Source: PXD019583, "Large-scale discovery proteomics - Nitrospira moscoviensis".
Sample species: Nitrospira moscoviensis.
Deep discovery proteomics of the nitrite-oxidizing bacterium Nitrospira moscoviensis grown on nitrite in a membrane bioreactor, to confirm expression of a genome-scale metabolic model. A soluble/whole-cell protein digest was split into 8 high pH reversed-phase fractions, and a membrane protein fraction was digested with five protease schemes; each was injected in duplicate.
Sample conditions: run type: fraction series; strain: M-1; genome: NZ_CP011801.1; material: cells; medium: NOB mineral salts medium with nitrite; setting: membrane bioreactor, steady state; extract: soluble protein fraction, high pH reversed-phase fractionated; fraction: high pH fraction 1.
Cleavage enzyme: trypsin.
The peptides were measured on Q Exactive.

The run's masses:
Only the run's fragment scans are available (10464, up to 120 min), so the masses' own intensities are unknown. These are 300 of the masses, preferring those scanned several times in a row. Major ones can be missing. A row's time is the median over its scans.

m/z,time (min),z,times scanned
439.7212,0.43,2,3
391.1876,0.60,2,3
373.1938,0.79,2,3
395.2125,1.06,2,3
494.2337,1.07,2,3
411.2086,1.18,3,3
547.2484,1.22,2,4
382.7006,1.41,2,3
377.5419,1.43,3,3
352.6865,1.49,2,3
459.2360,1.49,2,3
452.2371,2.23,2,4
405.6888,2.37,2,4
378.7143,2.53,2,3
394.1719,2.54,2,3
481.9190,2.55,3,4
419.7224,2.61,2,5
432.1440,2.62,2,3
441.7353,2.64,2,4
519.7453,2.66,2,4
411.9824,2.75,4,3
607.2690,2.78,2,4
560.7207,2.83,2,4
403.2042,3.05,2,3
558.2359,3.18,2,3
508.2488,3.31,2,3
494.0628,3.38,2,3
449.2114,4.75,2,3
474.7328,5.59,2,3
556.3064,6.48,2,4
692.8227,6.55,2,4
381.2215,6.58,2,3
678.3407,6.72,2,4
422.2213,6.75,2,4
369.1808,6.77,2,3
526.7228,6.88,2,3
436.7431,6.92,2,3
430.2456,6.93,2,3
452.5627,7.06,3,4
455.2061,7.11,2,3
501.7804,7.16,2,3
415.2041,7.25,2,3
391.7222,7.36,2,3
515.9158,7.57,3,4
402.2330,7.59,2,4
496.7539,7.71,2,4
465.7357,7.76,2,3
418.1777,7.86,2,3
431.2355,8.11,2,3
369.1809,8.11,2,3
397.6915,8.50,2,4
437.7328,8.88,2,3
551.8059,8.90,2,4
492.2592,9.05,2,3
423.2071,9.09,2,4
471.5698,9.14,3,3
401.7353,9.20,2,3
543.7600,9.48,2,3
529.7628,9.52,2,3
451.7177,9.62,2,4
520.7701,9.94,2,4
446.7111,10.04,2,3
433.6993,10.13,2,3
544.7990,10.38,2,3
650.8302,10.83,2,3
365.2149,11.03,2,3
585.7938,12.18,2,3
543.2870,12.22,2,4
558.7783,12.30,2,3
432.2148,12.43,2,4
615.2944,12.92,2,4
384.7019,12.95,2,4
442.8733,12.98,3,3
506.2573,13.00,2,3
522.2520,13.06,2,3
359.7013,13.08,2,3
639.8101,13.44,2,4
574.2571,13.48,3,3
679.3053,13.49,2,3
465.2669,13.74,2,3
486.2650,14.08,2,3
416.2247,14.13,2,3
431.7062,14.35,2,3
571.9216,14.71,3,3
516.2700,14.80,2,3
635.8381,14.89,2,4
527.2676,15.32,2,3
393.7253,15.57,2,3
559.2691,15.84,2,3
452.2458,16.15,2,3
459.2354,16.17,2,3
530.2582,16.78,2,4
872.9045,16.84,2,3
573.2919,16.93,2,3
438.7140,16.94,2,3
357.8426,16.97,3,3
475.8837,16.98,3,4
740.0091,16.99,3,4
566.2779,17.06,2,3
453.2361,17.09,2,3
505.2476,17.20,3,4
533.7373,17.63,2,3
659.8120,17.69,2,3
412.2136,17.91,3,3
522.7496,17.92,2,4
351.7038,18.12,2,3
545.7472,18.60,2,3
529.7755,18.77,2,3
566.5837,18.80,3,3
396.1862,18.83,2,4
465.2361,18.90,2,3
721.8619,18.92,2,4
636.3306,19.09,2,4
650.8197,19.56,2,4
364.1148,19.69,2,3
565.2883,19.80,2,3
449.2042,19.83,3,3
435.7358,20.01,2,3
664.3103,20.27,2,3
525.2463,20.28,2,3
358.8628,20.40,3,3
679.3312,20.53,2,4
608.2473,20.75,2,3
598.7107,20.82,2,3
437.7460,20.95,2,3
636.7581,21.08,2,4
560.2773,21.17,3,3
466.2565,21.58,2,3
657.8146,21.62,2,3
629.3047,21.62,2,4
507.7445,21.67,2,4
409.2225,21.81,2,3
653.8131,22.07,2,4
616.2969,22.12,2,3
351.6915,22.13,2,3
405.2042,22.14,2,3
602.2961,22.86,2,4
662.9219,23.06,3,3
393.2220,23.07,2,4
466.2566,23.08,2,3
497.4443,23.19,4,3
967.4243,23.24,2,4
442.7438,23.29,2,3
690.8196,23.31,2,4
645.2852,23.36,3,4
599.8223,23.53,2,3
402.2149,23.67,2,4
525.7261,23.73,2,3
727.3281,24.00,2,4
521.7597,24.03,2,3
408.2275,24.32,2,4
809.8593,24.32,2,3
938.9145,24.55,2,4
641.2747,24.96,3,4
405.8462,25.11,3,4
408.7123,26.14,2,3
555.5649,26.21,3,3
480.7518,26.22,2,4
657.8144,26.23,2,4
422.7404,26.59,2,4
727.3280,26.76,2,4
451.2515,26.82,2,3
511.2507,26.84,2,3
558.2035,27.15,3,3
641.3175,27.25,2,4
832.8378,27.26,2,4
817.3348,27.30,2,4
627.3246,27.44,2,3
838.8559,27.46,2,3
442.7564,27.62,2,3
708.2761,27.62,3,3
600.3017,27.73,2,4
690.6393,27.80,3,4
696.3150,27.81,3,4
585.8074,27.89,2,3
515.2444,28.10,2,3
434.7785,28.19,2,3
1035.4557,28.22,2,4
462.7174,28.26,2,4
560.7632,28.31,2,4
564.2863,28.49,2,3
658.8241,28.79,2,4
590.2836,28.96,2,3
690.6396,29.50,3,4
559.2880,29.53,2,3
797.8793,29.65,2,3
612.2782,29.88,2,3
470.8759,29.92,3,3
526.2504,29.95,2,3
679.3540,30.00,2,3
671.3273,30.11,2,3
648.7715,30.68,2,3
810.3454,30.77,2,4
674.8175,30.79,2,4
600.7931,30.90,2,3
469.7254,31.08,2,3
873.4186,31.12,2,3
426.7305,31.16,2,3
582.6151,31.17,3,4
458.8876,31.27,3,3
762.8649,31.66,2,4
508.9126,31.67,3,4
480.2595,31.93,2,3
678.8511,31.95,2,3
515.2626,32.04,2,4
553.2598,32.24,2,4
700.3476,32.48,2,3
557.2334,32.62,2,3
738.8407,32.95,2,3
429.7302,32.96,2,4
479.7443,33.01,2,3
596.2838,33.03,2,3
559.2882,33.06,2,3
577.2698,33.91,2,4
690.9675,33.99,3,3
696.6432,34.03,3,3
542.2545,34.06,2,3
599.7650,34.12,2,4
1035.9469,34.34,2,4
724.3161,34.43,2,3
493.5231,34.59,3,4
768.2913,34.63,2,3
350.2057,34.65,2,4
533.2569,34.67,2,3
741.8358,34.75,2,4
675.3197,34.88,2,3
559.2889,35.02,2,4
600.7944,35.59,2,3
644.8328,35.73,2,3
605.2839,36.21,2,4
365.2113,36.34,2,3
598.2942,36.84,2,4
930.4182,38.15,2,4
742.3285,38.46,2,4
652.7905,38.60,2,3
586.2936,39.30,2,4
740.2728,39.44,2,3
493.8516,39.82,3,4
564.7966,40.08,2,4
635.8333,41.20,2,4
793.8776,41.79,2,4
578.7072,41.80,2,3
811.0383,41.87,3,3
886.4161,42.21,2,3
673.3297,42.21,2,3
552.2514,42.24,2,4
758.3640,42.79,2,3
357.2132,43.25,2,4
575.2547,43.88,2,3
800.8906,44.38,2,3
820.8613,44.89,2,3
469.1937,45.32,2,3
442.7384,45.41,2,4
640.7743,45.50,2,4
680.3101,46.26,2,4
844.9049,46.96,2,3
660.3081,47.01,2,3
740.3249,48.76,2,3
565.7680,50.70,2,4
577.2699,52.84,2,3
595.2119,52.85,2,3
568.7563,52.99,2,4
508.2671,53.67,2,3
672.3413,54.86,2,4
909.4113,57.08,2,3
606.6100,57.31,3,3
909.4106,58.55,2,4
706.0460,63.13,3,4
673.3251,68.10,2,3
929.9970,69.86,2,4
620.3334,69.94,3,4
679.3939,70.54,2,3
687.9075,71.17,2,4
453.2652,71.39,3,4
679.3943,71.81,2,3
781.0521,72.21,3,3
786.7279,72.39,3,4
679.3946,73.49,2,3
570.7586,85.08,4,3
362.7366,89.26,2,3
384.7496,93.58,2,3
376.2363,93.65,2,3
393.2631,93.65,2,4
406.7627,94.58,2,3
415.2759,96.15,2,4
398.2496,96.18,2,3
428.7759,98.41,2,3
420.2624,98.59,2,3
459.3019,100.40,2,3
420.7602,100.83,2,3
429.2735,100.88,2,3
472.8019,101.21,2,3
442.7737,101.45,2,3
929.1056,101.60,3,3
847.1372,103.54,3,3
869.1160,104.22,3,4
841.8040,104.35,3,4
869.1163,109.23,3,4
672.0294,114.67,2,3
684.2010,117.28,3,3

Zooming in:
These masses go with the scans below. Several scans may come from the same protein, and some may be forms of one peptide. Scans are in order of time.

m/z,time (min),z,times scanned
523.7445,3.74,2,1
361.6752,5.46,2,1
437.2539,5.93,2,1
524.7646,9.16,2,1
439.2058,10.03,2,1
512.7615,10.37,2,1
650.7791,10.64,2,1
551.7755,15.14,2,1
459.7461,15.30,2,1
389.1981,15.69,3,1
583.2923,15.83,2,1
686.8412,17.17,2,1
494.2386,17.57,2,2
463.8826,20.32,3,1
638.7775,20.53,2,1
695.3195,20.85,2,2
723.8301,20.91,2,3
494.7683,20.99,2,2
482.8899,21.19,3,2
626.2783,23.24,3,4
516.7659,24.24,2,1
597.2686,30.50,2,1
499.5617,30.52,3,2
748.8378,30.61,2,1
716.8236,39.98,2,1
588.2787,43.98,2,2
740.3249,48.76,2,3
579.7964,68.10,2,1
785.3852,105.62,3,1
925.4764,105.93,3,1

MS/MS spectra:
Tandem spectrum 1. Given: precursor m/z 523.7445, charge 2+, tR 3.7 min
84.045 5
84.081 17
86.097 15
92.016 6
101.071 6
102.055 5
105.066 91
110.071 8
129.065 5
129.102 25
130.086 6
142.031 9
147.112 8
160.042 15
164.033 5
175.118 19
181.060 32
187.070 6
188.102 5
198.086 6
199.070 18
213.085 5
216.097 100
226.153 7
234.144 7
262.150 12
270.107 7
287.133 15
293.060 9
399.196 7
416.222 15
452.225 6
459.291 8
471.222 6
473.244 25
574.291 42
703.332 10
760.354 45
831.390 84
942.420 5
Fragment ions: 175.12 y1 +R; 262.15 y2 +S; 416.22 y4 +PG; 473.24 y5 +G; 574.29 y6 +T; 703.33 y7 +E; 760.35 y8 +G; 831.39 y9 +A; 216.10 b2 +SQ; 287.13 b3 +A; 399.20 y4-NH3; 942.42 y10-NH3; 471.22 y10-H2O²⁺; 198.09 b2-H2O; 199.07 b2-NH3; 270.11 b3-NH3; 188.10 a2; 129.07 internal AG; 187.07 internal GE; 84.05 E-H2O immonium; 101.07 Q immonium; 102.06 E immonium
Peptide: SQAGETGPGSR [very strong]
Protein: Uncharacterized protein (NITMOv2_3622, A0A0K2GGQ1)

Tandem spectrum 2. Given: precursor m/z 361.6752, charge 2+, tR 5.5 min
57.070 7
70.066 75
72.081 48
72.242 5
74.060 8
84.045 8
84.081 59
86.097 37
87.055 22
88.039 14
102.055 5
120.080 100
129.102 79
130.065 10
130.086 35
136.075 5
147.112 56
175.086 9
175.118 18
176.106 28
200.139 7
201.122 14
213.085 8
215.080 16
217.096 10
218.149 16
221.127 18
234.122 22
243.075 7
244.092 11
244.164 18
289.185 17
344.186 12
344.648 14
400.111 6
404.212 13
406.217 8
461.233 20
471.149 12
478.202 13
Fragment ions: 147.11 y1 +K; 218.15 y2 +A; 289.19 y3 +A; 404.21 y4 +D; 461.23 y5 +G; 129.10 y1-H2O; 130.09 y1-NH3; 200.14 y2-H2O; 201.12 y2-NH3; 87.06 a1; 234.12 a2; 244.09 internal GDA; 84.08 K-NH3 immonium; 88.04 D immonium; 120.08 F immonium
Peptide: NFGDAAK [very strong]
Protein: Uncharacterized protein (NITMOv2_1180, A0A0K2G9G2)

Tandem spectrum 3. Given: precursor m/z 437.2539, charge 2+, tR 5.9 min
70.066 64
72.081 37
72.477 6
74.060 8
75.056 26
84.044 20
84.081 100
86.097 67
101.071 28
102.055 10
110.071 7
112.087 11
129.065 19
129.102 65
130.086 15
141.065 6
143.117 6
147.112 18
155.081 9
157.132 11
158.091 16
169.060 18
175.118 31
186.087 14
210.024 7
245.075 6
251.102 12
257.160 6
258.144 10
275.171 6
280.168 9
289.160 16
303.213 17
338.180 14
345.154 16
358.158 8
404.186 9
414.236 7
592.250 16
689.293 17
Fragment ions: 147.11 y1 +K; 275.17 y2 +Q; 129.10 y1-H2O; 130.09 y1-NH3; 257.16 y2-H2O; 258.14 y2-NH3; 84.04 E-H2O immonium; 84.08 K-NH3 immonium; 86.10 L/I immonium; 101.07 Q immonium; 102.06 E immonium
Peptide: KLDEIQK [strong]
Protein: Uncharacterized protein (NITMOv2_1180, A0A0K2G9G2)

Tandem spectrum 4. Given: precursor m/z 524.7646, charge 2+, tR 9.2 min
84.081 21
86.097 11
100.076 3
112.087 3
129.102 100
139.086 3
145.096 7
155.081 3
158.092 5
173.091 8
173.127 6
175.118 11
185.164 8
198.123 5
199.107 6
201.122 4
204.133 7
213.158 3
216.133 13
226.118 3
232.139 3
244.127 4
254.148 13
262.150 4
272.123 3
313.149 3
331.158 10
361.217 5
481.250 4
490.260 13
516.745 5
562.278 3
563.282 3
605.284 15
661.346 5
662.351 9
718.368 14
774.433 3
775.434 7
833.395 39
Fragment ions: 175.12 y1 +R; 262.15 y2 +S; 361.22 y3 +V; 490.26 y4 +E; 605.28 y5 +D; 718.37 y6 +I; 833.40 y7 +D; 481.25 y8²⁺ +K; 216.13 b2 +SK; 331.16 b3 +D; 158.09 y1-NH3; 198.12 b2-H2O; 199.11 b2-NH3; 313.15 b3-H2O; 84.08 K-NH3 immonium; 86.10 L/I immonium; 112.09 R-NH3 immonium
Peptide: SKDIDEVSR [very strong]
Protein: Protein TolQ (tolQ, A0A0K2GHI7)

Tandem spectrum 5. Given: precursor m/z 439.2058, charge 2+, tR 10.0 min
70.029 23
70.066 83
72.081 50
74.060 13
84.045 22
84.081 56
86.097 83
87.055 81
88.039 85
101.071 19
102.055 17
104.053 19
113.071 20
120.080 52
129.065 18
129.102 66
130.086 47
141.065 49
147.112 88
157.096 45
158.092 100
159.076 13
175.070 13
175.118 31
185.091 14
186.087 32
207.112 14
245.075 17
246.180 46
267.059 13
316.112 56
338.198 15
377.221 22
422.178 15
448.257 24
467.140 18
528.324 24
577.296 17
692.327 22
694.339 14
Fragment ions: 147.11 y1 +K; 246.18 y2 +V; 377.22 y3 +M; 448.26 y4 +A; 577.30 y5 +E; 692.33 y6 +D; 186.09 b2 +NA; 129.10 y1-H2O; 130.09 y1-NH3; 87.06 a1; 158.09 a2; 316.11 internal ADE; 72.08 V immonium; 84.05 E-H2O immonium; 84.08 K-NH3 immonium; 88.04 D immonium; 102.06 E immonium; 104.05 M immonium
Peptide: NADEAMVK [very strong]
Protein: Ribosome-binding ATPase YchF (ychF, A0A0K2G823)

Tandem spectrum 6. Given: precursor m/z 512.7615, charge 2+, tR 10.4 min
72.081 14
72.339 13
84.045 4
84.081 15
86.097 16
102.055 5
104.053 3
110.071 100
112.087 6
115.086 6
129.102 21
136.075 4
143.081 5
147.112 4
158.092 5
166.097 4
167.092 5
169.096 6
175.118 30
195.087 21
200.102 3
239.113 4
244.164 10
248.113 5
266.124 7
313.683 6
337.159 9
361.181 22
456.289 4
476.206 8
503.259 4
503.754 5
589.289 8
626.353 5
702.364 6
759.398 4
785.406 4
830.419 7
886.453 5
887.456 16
Fragment ions: 175.12 y1 +R; 361.18 y3 +GE; 476.21 y4 +N(+0.98); 589.29 y5 +L; 759.40 y7 +AV; 887.46 y9 +GA; 195.09 b2 +HG; 266.12 b3 +A; 337.16 b4 +A; 158.09 y1-NH3; 248.11 b3-H2O; 167.09 a2; 503.75 parent-H2O²⁺; 115.09 internal AA-CO; 143.08 internal AA; 200.10 internal GAA; 72.08 V immonium; 84.05 E-H2O immonium; 86.10 L/I immonium; 102.06 E immonium; 110.07 H immonium; 112.09 R-NH3 immonium
Peptide: HGAAVLN(+0.98)GER [very strong]
Protein: Cation efflux system protein CzcA (czcA, A0A0K2GHG2)

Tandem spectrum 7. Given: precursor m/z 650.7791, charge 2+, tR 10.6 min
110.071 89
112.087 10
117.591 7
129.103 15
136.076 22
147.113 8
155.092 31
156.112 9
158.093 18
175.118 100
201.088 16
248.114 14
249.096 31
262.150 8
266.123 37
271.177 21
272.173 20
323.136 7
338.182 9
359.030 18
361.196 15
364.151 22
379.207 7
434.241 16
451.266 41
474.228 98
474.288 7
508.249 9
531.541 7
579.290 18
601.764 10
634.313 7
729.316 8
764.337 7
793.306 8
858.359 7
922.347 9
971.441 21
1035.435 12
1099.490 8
Fragment ions: 175.12 y1 +R; 474.23 y4 +PSD; 793.31 y7 +GM(+15.99)D; 922.35 y8 +E; 1035.44 y9 +L; 266.12 b2 +HQ; 379.21 b3 +L; 508.25 b4 +E; 158.09 y1-NH3; 729.32 y7-CH4SO; 858.36 y8-CH4SO; 971.44 y9-CH4SO; 1099.49 y10-CH4SO; 248.11 b2-H2O; 249.10 b2-NH3; 361.20 b3-H2O; 110.07 H immonium; 112.09 R-NH3 immonium
Peptide: HQLEGM(+15.99)DPSDR [very strong]
Protein: Uncharacterized protein (NITMOv2_0635, A0A0K2G7X3)

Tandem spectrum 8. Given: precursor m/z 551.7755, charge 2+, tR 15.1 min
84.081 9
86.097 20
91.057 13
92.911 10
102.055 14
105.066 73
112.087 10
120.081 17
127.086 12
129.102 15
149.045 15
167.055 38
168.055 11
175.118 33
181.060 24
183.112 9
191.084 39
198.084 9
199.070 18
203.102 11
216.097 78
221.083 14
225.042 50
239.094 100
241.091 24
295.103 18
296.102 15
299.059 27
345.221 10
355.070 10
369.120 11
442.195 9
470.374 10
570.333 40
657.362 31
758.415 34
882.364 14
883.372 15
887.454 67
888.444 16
Fragment ions: 175.12 y1 +R; 345.22 y3 +GL; 570.33 y5 +PQ; 657.36 y6 +S; 758.42 y7 +T; 887.45 y8 +E; 216.10 b2 +SQ; 198.08 b2-H2O; 199.07 b2-NH3; 86.10 L/I immonium; 102.06 E immonium; 112.09 R-NH3 immonium
Peptide: SQETSPQGLR [very strong]
Protein: histidine kinase (NITMOv2_2232, A0A0K2GCH3)

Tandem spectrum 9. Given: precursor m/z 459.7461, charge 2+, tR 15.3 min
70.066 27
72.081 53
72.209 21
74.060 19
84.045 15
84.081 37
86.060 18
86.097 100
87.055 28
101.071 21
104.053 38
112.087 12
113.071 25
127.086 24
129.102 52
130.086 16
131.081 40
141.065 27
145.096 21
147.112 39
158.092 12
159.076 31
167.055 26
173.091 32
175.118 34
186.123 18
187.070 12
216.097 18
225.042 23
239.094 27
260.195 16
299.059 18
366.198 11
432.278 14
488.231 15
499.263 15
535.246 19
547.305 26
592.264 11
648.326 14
Fragment ions: 147.11 y1 +K; 260.20 y2 +L; 432.28 y4 +AT; 547.31 y5 +D; 159.08 b2 +GT; 129.10 y1-H2O; 130.09 y1-NH3; 141.07 b2-H2O; 131.08 a2; 72.08 V immonium; 74.06 T immonium; 84.08 K-NH3 immonium; 86.10 L/I immonium; 87.06 N immonium
Peptide: GTNVDATLK [very strong]
Protein: UDP-N-acetylmuramoylalanine--D-glutamate ligase (murD, A0A0K2G7V7)

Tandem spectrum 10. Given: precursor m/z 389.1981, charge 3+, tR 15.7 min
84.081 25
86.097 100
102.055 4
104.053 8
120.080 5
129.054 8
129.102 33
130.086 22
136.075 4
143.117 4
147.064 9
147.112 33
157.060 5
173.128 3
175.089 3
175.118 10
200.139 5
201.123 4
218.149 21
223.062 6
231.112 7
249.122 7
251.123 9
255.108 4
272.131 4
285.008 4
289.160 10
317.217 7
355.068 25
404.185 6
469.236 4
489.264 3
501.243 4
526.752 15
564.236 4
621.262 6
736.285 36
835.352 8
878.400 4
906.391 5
Fragment ions: 147.11 y1 +K; 218.15 y2 +A; 317.22 y3 +V; 489.26 y5 +GD; 469.24 y8²⁺ +RYE; 526.75 y9²⁺ +D; 129.10 y1-H2O; 130.09 y1-NH3; 200.14 y2-H2O; 201.12 a2; 272.13 internal DR; 564.24 internal DRYE; 84.08 K-NH3 immonium; 86.10 L/I immonium; 102.06 E immonium; 136.08 Y immonium
Peptide: IDRYEGDVAK [very strong]
Protein: Putative Fe-S oxidoreductase (NITMOv2_4340, A0A0K2GIF4)

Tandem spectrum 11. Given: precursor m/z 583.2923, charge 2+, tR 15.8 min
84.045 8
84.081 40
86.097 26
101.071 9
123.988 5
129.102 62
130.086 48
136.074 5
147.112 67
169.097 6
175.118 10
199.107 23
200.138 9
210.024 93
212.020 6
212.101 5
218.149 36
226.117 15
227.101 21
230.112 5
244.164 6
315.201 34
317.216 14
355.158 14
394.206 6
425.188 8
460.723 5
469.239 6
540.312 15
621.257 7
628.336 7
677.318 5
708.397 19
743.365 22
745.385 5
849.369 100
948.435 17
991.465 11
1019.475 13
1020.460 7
The same neutral mass as scan 10, at another charge and at about the same time. Shared peaks include scan 10's y1, y2, y3 and y8²⁺.
Fragment ions: 147.11 y1 +K; 218.15 y2 +A; 317.22 y3 +V; 469.24 y8²⁺; 677.32 b5; 849.37 b7 +GD; 425.19 b7²⁺; 948.44 b8 +V; 1019.48 b9 +A; 129.10 y1-H2O; 130.09 y1-NH3; 200.14 y2-H2O; 460.72 y8-NH3²⁺; 84.05 E-H2O immonium; 84.08 K-NH3 immonium; 86.10 L/I immonium; 136.07 Y immonium
Peptide: IDRYEGDVAK [very strong]
Protein: Putative Fe-S oxidoreductase (NITMOv2_4340, A0A0K2GIF4)

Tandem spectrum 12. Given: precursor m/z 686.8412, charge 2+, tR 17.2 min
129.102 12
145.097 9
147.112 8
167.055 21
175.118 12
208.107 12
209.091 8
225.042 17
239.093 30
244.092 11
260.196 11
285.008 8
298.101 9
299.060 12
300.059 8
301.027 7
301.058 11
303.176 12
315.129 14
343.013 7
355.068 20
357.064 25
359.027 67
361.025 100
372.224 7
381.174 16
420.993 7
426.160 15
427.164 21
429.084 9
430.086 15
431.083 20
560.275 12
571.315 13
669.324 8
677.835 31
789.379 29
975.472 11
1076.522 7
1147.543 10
Fragment ions: 175.12 y1 +R; 303.18 y2 +Q; 560.28 y5 +GAE; 789.38 y7 +TQ; 975.47 y9 +SV; 1076.52 y10 +T; 1147.54 y11 +A; 208.11 b2-H2O; 209.09 b2-NH3; 381.17 b4-NH3; 677.84 parent-H2O²⁺
Peptide: QPATSVTQGAEQR [very strong]
Protein: Acetoacetate metabolism regulatory protein AtoC (atoC, A0A0K2GF92)

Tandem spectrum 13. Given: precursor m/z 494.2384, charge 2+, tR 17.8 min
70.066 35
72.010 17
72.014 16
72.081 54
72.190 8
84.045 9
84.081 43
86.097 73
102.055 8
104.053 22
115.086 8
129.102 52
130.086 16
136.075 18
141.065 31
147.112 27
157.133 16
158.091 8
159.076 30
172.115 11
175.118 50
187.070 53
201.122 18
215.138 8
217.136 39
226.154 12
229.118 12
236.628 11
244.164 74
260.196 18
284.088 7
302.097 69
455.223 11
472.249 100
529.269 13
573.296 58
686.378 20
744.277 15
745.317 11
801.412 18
Fragment ions: 175.12 y1 +R; 472.25 y4 +PAE; 236.63 y4²⁺; 573.30 y5 +T; 686.38 y6 +L; 801.41 y7 +D; 187.07 b2 +AD; 302.10 b3 +D; 158.09 y1-NH3; 455.22 y4-NH3; 284.09 b3-H2O; 159.08 a2; 201.12 internal DL-CO; 215.14 internal LT; 229.12 internal DL; 70.07 P immonium; 84.05 E-H2O immonium; 86.10 L/I immonium; 102.06 E immonium
Peptide: ADDLTPAER [very strong]
Protein: Putative Peptidase S49, signal peptide peptidase SppA (NITMOv2_0360, A0A0K2G741)

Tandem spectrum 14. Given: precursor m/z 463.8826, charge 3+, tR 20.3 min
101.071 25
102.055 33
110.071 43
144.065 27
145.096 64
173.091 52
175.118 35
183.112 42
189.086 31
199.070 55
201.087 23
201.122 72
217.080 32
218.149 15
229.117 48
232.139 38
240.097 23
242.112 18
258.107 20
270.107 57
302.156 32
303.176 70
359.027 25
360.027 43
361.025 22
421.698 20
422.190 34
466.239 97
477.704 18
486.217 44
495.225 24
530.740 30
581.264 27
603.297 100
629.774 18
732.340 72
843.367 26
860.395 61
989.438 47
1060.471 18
Fragment ions: 175.12 y1 +R; 232.14 y2 +G; 303.18 y3 +A; 466.24 y4 +Y; 603.30 y5 +H; 302.16 y5²⁺; 732.34 y6 +E; 860.40 y7 +Q; 989.44 y8 +E; 495.23 y8²⁺; 1060.47 y9 +A; 530.74 y9²⁺; 581.26 y10²⁺ +T; 229.12 b2 +ID; 843.37 y7-NH3; 421.70 y7-H2O²⁺; 422.19 y7-NH3²⁺; 486.22 y8-H2O²⁺; 629.77 y11-H2O²⁺; 201.12 a2; 145.10 internal TA-CO; 173.09 internal TA; 189.09 internal DT-CO; 199.07 internal DT-H2O; 201.09 internal AE; 217.08 internal DT; 240.10 internal EQ-H2O; 258.11 internal EQ; 101.07 Q immonium; 102.06 E immonium; 110.07 H immonium
Peptide: IDTAEQEHYAGR [very strong]
Protein: Uncharacterized protein (NITMOv2_0252, A0A0K2G6U1)

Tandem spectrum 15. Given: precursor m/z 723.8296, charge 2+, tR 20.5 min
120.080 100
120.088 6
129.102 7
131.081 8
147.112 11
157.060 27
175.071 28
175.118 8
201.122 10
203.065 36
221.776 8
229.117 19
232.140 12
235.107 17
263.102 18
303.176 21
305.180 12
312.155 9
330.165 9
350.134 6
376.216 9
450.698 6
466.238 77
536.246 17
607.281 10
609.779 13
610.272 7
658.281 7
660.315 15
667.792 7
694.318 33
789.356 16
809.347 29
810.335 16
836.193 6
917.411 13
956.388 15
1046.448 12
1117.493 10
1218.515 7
Relative to scan 14, the neutral mass is about 57.02 Da heavier. Shared peaks include scan 14's b2, y1, y2, y3 and y4. Moved by the same mass: scan 14's y5 to 660.32, y6 to 789.36, y7 to 917.41, y8 to 1046.45, y9 to 1117.49.
Fragment ions: 175.12 y1 +R; 232.14 y2 +G; 303.18 y3 +A; 466.24 y4 +Y; 660.32 y5 +H(+57.02); 789.36 y6 +E; 917.41 y7 +Q; 1046.45 y8 +E; 1117.49 y9 +A; 609.78 y10²⁺ +T; 229.12 b2 +ID; 330.17 b3 +T; 450.70 y7-NH3²⁺; 658.28 y11-H2O²⁺; 312.16 b3-H2O; 201.12 a2
Peptide: IDTAEQEH(+57.02)YAGR [moderate]
Protein: Uncharacterized protein (NITMOv2_0252, A0A0K2G6U1), if the peptide is right

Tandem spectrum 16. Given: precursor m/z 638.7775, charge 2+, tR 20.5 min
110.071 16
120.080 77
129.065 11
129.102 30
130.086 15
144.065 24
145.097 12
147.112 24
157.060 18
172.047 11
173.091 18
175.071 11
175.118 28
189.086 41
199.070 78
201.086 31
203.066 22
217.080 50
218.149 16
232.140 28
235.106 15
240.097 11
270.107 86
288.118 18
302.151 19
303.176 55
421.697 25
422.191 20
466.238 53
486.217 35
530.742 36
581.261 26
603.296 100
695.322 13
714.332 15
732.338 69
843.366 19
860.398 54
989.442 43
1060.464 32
Against scan 14, the neutral mass is about 113.09 Da lighter. Recurring here: scan 14's y5, y5²⁺, y6, y7, y8, y9, y9²⁺ and y10²⁺.
Fragment ions: 175.12 y1 +R; 232.14 y2 +G; 303.18 y3 +A; 466.24 y4 +Y; 603.30 y5 +H; 302.15 y5²⁺; 732.34 y6 +E; 860.40 y7 +Q; 989.44 y8 +E; 1060.46 y9 +A; 530.74 y9²⁺; 581.26 y10²⁺ +T; 217.08 b2 +DT; 288.12 b3 +A; 714.33 y6-H2O; 843.37 y7-NH3; 421.70 y7-H2O²⁺; 422.19 y7-NH3²⁺; 486.22 y8-H2O²⁺; 199.07 b2-H2O; 270.11 b3-H2O; 189.09 a2; 129.07 internal AG; 145.10 internal TA-CO; 173.09 internal TA; 201.09 internal AE; 235.11 internal YA; 110.07 H immonium
Peptide: DTAEQEHYAGR [very strong]
Protein: Uncharacterized protein (NITMOv2_0252, A0A0K2G6U1)

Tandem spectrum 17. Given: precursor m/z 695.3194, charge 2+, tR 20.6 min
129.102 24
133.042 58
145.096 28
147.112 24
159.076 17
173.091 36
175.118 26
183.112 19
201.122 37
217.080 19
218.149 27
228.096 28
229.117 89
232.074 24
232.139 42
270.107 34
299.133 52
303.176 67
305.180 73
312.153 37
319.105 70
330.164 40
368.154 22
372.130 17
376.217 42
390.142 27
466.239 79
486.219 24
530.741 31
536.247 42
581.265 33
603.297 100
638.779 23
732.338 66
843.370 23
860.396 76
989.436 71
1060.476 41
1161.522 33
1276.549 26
Same neutral mass as scan 14, in a different charge state and at about the same time. Shared peaks include that scan's y4, y5, y6, y7, y8, y9, y9²⁺ and y10²⁺.
Fragment ions: 175.12 y1 +R; 232.14 y2 +G; 303.18 y3 +A; 466.24 y4 +Y; 603.30 y5 +H; 732.34 y6 +E; 860.40 y7 +Q; 989.44 y8 +E; 1060.48 y9 +A; 530.74 y9²⁺; 1161.52 y10 +T; 581.27 y10²⁺; 1276.55 y11 +D; 638.78 y11²⁺; 229.12 b2 +ID; 330.16 b3 +T; 843.37 y7-NH3; 486.22 y8-H2O²⁺; 312.15 b3-H2O; 201.12 a2; 145.10 internal TA-CO; 173.09 internal TA; 217.08 internal DT
Peptide: IDTAEQEHYAGR [very strong]
Protein: Uncharacterized protein (NITMOv2_0252, A0A0K2G6U1)

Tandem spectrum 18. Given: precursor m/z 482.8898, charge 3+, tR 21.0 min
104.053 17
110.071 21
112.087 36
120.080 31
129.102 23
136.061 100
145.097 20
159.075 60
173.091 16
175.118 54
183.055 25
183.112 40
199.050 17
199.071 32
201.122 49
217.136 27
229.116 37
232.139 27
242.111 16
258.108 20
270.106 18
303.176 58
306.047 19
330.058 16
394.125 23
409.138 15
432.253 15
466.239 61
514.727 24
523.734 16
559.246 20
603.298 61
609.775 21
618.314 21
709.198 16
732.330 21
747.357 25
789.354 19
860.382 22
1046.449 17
Relative to scan 14, the neutral mass is about 57.02 Da heavier. Recurring here: that scan's b2, y1, y2, y3, y4 and y5. Moved by the same mass, divided by the ion's charge: scan 14's y8²⁺ to 523.73, y9²⁺ to 559.25, y10²⁺ to 609.78.
Fragment ions: 175.12 y1 +R; 232.14 y2 +G; 303.18 y3 +A; 466.24 y4 +Y; 603.30 y5 +H; 523.73 y8²⁺ +E(+57.02)QE; 559.25 y9²⁺ +A; 609.78 y10²⁺ +T; 229.12 b2 +ID; 514.73 y8-H2O²⁺; 201.12 a2; 145.10 internal TA-CO; 173.09 internal TA; 258.11 internal AE(+57.02); 110.07 H immonium; 112.09 R-NH3 immonium
Peptide: IDTAE(+57.02)QEHYAGR [weak] or IDTAEQE(+57.02)HYAGR [very weak]
Protein: Uncharacterized protein (NITMOv2_0252, A0A0K2G6U1), if the peptide is right

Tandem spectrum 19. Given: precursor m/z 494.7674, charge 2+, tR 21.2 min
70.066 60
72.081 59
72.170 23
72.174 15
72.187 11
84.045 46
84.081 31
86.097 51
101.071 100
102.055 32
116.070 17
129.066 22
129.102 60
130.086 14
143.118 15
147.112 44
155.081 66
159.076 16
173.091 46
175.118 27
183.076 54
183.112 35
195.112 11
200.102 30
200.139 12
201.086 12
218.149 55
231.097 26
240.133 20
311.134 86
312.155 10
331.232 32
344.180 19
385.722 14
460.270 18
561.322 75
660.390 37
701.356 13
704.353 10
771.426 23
Fragment ions: 147.11 y1 +K; 218.15 y2 +A; 331.23 y3 +L; 460.27 y4 +E; 561.32 y5 +T; 660.39 y6 +V; 201.09 b2 +EA; 129.10 y1-H2O; 130.09 y1-NH3; 200.14 y2-H2O; 771.43 y7-NH3; 385.72 y7-H2O²⁺; 183.08 b2-H2O; 311.13 b3-H2O; 102.06 a1; 173.09 a2; 200.10 internal AQ; 231.10 internal TE; 344.18 internal TEL; 72.08 V immonium; 84.05 E-H2O immonium; 84.08 K-NH3 immonium; 86.10 L/I immonium; 101.07 Q immonium
Peptide: EAQVTELAK [very strong]
Protein: Lipoprotein-releasing system, transmembrane protein LolC (lolC, A0A0K2GDK8)

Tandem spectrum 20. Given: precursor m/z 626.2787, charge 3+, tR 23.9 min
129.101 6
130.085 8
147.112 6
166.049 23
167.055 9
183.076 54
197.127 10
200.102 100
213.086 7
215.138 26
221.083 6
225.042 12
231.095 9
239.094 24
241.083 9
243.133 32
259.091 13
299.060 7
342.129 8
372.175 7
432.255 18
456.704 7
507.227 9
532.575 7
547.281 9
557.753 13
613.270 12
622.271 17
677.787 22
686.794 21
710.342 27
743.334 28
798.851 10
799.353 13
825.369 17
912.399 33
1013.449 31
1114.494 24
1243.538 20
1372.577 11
Fragment ions: nothing assigned
Peptide: no confident match

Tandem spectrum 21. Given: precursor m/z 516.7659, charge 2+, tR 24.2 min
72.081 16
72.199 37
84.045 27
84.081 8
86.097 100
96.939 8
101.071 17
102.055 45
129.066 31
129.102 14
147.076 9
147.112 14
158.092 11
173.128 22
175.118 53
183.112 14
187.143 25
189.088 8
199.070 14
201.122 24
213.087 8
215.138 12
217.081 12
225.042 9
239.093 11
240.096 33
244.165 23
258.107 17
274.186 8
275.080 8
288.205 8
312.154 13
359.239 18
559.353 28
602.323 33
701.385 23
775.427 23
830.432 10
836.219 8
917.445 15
Fragment ions: 175.12 y1 +R; 288.21 y2 +L; 359.24 y3 +A; 559.35 y5 +SI; 775.43 y7 +SE; 258.11 b2 +EQ; 158.09 y1-NH3; 240.10 b2-H2O; 102.06 a1; 173.13 internal SI-CO; 183.11 internal SI-H2O; 189.09 internal SE-CO; 199.07 internal SE-H2O; 201.12 internal SI; 217.08 internal SE; 84.05 E-H2O immonium; 86.10 L/I immonium; 101.07 Q immonium
Peptide: EQSESIALR [very strong]
Protein: histidine kinase (NITMOv2_2702, A0A0K2GDT8)

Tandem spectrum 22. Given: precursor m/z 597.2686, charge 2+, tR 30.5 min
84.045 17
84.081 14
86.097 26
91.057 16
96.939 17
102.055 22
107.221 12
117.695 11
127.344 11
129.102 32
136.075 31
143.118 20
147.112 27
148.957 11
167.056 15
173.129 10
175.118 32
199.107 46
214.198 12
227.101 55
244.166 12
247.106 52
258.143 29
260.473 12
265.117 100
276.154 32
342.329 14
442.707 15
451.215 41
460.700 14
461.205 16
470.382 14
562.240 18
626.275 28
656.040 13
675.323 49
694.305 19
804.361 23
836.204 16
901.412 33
Fragment ions: 147.11 y1 +K; 276.15 y2 +E; 562.24 y5 +NGD; 675.32 y6 +L; 804.36 y7 +E; 901.41 y8 +P; 451.22 y8²⁺; 129.10 y1-H2O; 258.14 y2-H2O; 442.71 y8-NH3²⁺; 102.06 a1; 265.12 a2; 199.11 internal PE-CO; 227.10 internal PE; 626.28 internal PELNGD; 84.08 K-NH3 immonium; 86.10 L/I immonium; 136.08 Y immonium
Peptide: EYPELNGDEK [strong]
Protein: Putative Fe-S oxidoreductase (NITMOv2_4340, A0A0K2GIF4)

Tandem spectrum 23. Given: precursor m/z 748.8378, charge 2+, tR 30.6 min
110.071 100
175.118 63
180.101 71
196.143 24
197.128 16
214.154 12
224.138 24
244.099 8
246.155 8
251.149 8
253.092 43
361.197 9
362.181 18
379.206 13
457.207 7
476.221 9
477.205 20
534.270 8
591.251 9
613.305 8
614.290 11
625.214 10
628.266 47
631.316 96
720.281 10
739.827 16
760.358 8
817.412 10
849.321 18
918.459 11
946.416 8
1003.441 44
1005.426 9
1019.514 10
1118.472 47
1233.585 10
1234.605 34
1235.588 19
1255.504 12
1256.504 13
Fragment ions: 175.12 y1 +R; 534.27 y4 +PFD; 631.32 y5 +P; 760.36 y6 +E; 946.42 y8 +GE; 1003.44 y9 +G; 1118.47 y10 +D; 628.27 y11²⁺ +H; 379.21 b3 +QLH; 613.31 y5-H2O; 614.29 y5-NH3; 224.14 b2-H2O; 361.20 b3-H2O; 362.18 b3-NH3; 476.22 b4-H2O; 477.21 b4-NH3; 591.25 b6-NH3; 214.15 a2; 739.83 parent-H2O²⁺; 251.15 internal LH; 253.09 internal HD; 457.21 internal PPFD; 110.07 H immonium
Peptide: QLHDGGEEPPFDR [very strong]
Protein: Protein TolQ (tolQ, A0A0K2GHI7)

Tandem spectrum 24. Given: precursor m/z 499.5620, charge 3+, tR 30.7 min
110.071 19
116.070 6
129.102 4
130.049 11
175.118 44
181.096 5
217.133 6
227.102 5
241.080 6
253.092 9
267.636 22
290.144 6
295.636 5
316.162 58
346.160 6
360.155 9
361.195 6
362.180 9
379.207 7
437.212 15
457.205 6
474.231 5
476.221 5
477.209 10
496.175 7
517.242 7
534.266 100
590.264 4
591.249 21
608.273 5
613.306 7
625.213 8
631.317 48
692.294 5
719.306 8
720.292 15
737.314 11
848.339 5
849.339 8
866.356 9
The same neutral mass as scan 23, at another charge and at about the same time. The peaks in common include that scan's b3, y1, y4 and y5.
Fragment ions: 175.12 y1 +R; 290.14 y2 +D; 437.21 y3 +F; 534.27 y4 +P; 267.64 y4²⁺; 631.32 y5 +P; 316.16 y5²⁺; 379.21 b3 +QLH; 608.27 b6 +DGG; 737.31 b7 +E; 866.36 b8 +E; 517.24 y4-NH3; 613.31 y5-H2O; 361.20 b3-H2O; 362.18 b3-NH3; 476.22 b4-H2O; 477.21 b4-NH3; 590.26 b6-H2O; 591.25 b6-NH3; 295.64 b6-H2O²⁺; 719.31 b7-H2O; 720.29 b7-NH3; 360.16 b7-H2O²⁺; 849.34 b8-NH3; 227.10 internal EP; 253.09 internal HD; 457.21 internal PPFD; 110.07 H immonium
Peptide: QLHDGGEEPPFDR [very strong]
Protein: Protein TolQ (tolQ, A0A0K2GHI7)

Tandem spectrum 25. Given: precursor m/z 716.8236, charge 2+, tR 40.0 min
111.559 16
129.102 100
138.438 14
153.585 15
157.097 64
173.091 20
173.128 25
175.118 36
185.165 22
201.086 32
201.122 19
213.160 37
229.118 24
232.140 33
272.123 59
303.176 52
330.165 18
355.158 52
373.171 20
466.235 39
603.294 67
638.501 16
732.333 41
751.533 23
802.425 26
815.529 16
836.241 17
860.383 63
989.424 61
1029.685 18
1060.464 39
Compared with scan 14, the neutral mass is about 43.01 Da heavier. The peaks in common include that scan's y2, y3, y4, y5, y6, y7, y8 and y9. Shifted by that mass: that scan's b2 to 272.12.
Fragment ions: 175.12 y1 +R; 232.14 y2 +G; 303.18 y3 +A; 466.24 y4 +Y; 603.29 y5 +H; 732.33 y6 +E; 860.38 y7 +Q; 989.42 y8 +E; 1060.46 y9 +A; 157.10 b1 +(+43.01)-I; 272.12 b2 +D; 373.17 b3 +T; 355.16 b3-H2O; 129.10 a1; 173.09 internal TA; 201.09 internal AE
Peptide: (+43.01)-IDTAEQEHYAGR [strong]
Protein: Uncharacterized protein (NITMOv2_0252, A0A0K2G6U1)

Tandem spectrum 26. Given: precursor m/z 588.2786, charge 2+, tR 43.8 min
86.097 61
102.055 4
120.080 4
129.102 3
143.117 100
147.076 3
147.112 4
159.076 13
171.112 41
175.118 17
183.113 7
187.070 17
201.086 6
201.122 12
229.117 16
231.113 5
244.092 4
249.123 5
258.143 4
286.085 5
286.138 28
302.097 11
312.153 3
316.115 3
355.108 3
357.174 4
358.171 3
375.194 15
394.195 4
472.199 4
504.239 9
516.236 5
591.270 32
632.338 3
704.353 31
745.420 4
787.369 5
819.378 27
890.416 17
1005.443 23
Fragment ions: 175.12 y1 +R; 375.19 y3 +AE; 504.24 y4 +E; 591.27 y5 +S; 704.35 y6 +L; 819.38 y7 +D; 890.42 y8 +A; 1005.44 y9 +D; 171.11 b2 +GL; 286.14 b3 +D; 357.17 b4 +A; 472.20 b5 +D; 358.17 y3-NH3; 143.12 a2; 258.14 a3; 159.08 internal DA-CO; 183.11 internal LS-H2O; 187.07 internal DA; 201.09 internal EA; 201.12 internal LS; 229.12 internal LD; 302.10 internal DAD; 86.10 L/I immonium; 102.06 E immonium
Peptide: GLDADLSEAER [very strong]
Protein: sulfate adenylyltransferase (cysNC, A0A0K2G723)

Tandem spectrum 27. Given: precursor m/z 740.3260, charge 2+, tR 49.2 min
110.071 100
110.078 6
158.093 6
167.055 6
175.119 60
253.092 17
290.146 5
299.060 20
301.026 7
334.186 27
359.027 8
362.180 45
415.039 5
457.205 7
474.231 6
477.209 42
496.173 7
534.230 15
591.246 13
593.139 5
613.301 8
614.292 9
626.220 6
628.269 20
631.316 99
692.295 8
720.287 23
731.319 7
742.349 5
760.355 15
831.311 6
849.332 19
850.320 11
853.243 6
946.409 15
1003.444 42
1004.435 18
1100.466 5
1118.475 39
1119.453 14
Compared with scan 23, this peptide measures about 17.02 Da lighter. Shared peaks include that scan's y1, y5, y6, y8, y9, y10 and y11²⁺. Shifted by that mass: that scan's b3 to 362.18.
Fragment ions: 175.12 y1 +R; 290.15 y2 +D; 631.32 y5 +PPF; 760.36 y6 +E; 946.41 y8 +GE; 1003.44 y9 +G; 1118.48 y10 +D; 628.27 y11²⁺ +H; 362.18 b3 +(-17.03)-QLH; 477.21 b4 +D; 534.23 b5 +G; 591.25 b6 +G; 720.29 b7 +E; 849.33 b8 +E; 158.09 y1-NH3; 613.30 y5-H2O; 614.29 y5-NH3; 742.35 y6-H2O; 1100.47 y10-H2O; 831.31 b8-H2O; 334.19 a3; 692.30 a7; 731.32 parent-H2O²⁺; 253.09 internal HD; 457.21 internal PPFD; 110.07 H immonium
Peptide: (-17.03)-QLHDGGEEPPFDR [very strong]
Protein: Protein TolQ (tolQ, A0A0K2GHI7)

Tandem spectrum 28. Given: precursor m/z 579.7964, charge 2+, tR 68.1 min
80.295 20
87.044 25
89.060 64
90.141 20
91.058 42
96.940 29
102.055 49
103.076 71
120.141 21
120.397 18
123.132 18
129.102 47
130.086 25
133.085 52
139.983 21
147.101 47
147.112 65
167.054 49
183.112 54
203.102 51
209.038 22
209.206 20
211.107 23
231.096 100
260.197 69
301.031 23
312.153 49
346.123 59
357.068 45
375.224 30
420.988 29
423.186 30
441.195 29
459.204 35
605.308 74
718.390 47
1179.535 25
Fragment ions: 147.11 y1 +K; 260.20 y2 +I; 375.22 y3 +D; 605.31 y5 +TE; 718.39 y6 +L; 211.11 b2 +(-17.03)-QV; 312.15 b3 +T; 441.20 b4 +E; 129.10 y1-H2O; 130.09 y1-NH3; 423.19 b4-H2O; 183.11 a2; 346.12 internal TED; 459.20 internal LTED; 102.06 E immonium
Peptide: (-17.03)-QVTELTEDIK [very strong]
Protein: Hypoxanthine phosphoribosyltransferase (hpt, A0A0K2GBF0)

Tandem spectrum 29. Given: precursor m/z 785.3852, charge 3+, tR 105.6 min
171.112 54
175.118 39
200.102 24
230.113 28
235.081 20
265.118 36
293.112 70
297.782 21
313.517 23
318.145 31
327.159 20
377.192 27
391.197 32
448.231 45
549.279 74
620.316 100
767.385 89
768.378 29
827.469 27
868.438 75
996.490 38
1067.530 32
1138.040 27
Fragment ions: 175.12 y1 +R; 377.19 y3 +MA; 448.23 y4 +A; 549.28 y5 +T; 620.32 y6 +A; 767.39 y7 +F; 868.44 y8 +T; 996.49 y9 +Q; 1067.53 y10 +A; 171.11 b2 +AV; 200.10 internal AQ; 230.11 internal QT; 265.12 internal YE-CO; 293.11 internal YE; 391.20 internal YNL
Peptide: AVTSFYNLVYEAQTFATAMAR [very strong]
Protein: Uncharacterized protein (NITMOv2_0252, A0A0K2G6U1)

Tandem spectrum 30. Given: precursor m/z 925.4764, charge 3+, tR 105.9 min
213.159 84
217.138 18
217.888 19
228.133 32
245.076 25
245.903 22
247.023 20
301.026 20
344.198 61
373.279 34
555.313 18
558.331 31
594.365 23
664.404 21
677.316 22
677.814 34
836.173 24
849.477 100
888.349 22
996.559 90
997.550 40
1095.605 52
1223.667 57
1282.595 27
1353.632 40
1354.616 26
Fragment ions: 373.28 y3 +LLK; 664.40 y6 +AGY; 849.48 y9 +GGA; 996.56 y10 +F; 1095.61 y11 +V; 1223.67 y13 +GA; 213.16 b2 +VL; 344.20 b3 +M; 558.33 b5 +LT; 1282.60 b11; 1353.63 b12 +A; 228.13 internal VGA; 245.08 internal DE
Peptide: VLMLTSYTDEEAVVGAVFGGAAGYLLK [strong]
Protein: Transcriptional regulatory protein DevR (DosR) (devR, A0A0K2GH63)

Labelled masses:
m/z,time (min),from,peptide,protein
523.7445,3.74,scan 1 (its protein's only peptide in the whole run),SQAGETGPGSR,Uncharacterized protein (A0A0K2GGQ1) (rests on one peptide)
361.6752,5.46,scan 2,NFGDAAK,Uncharacterized protein (A0A0K2G9G2)
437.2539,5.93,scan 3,KLDEIQK,Uncharacterized protein (A0A0K2G9G2)
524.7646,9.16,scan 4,SKDIDEVSR,tolQ
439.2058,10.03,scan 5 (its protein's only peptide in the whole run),NADEAMVK,ychF (rests on one peptide)
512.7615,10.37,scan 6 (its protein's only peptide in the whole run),HGAAVLN(+0.98)GER,czcA (rests on one peptide)
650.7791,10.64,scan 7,HQLEGM(+15.99)DPSDR,Uncharacterized protein (A0A0K2G7X3)
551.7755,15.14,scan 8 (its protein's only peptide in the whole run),SQETSPQGLR,histidine kinase (A0A0K2GCH3) (rests on one peptide)
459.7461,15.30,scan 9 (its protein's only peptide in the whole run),GTNVDATLK,murD (rests on one peptide)
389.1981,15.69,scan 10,IDRYEGDVAK,Putative Fe-S oxidoreductase (A0A0K2GIF4)
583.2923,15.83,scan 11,IDRYEGDVAK,Putative Fe-S oxidoreductase (A0A0K2GIF4)
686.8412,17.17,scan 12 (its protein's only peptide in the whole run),QPATSVTQGAEQR,atoC (rests on one peptide)
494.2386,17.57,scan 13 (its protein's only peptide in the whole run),ADDLTPAER,"Putative Peptidase S49, signal peptide peptidase SppA (A0A0K2G741) (rests on one peptide)"
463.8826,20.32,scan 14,IDTAEQEHYAGR,Uncharacterized protein (A0A0K2G6U1)
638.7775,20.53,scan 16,DTAEQEHYAGR,Uncharacterized protein (A0A0K2G6U1)
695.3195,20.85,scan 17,IDTAEQEHYAGR,Uncharacterized protein (A0A0K2G6U1)
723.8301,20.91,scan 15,IDTAEQEH(+57.02)YAGR (uncertain),"Uncharacterized protein (A0A0K2G6U1), if the peptide is right"
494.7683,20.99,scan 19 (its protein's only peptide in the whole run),EAQVTELAK,lolC (rests on one peptide)
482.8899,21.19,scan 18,IDTAE(+57.02)QEHYAGR (uncertain),"Uncharacterized protein (A0A0K2G6U1), if the peptide is right"
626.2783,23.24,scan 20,unknown,-
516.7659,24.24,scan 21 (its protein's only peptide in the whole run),EQSESIALR,histidine kinase (A0A0K2GDT8) (rests on one peptide)
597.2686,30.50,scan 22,EYPELNGDEK,Putative Fe-S oxidoreductase (A0A0K2GIF4)
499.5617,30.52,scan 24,QLHDGGEEPPFDR,tolQ
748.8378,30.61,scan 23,QLHDGGEEPPFDR,tolQ
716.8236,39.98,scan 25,(+43.01)-IDTAEQEHYAGR,Uncharacterized protein (A0A0K2G6U1)
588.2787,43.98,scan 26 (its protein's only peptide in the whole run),GLDADLSEAER,cysNC (rests on one peptide)
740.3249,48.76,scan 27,(-17.03)-QLHDGGEEPPFDR,tolQ
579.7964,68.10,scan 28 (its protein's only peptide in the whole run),(-17.03)-QVTELTEDIK,hpt (rests on one peptide)
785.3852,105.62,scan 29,AVTSFYNLVYEAQTFATAMAR,Uncharacterized protein (A0A0K2G6U1)
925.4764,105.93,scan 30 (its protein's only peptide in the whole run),VLMLTSYTDEEAVVGAVFGGAAGYLLK,devR (rests on one peptide)

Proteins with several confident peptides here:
- Scans 2 and 3: 2 peptides of Uncharacterized protein (NITMOv2_1180, A0A0K2G9G2). These scans cover residues 82-88 and 137-143 of its 151 residues.
- Scans 4, 23, 24 and 27: 2 peptides of Protein TolQ (tolQ, A0A0K2GHI7). These scans cover residues 59-67 and 94-106 of its 231 residues.
- Scans 10, 11 and 22: 2 peptides of Putative Fe-S oxidoreductase (NITMOv2_4340, A0A0K2GIF4). These scans cover residues 46-55 and 270-279 of its 432 residues.
- Scans 14, 16, 17, 25 and 29: 3 peptides of Uncharacterized protein (NITMOv2_0252, A0A0K2G6U1). These scans cover residues 8-40 of its 122 residues. Scans 15 and 18 may belong here too.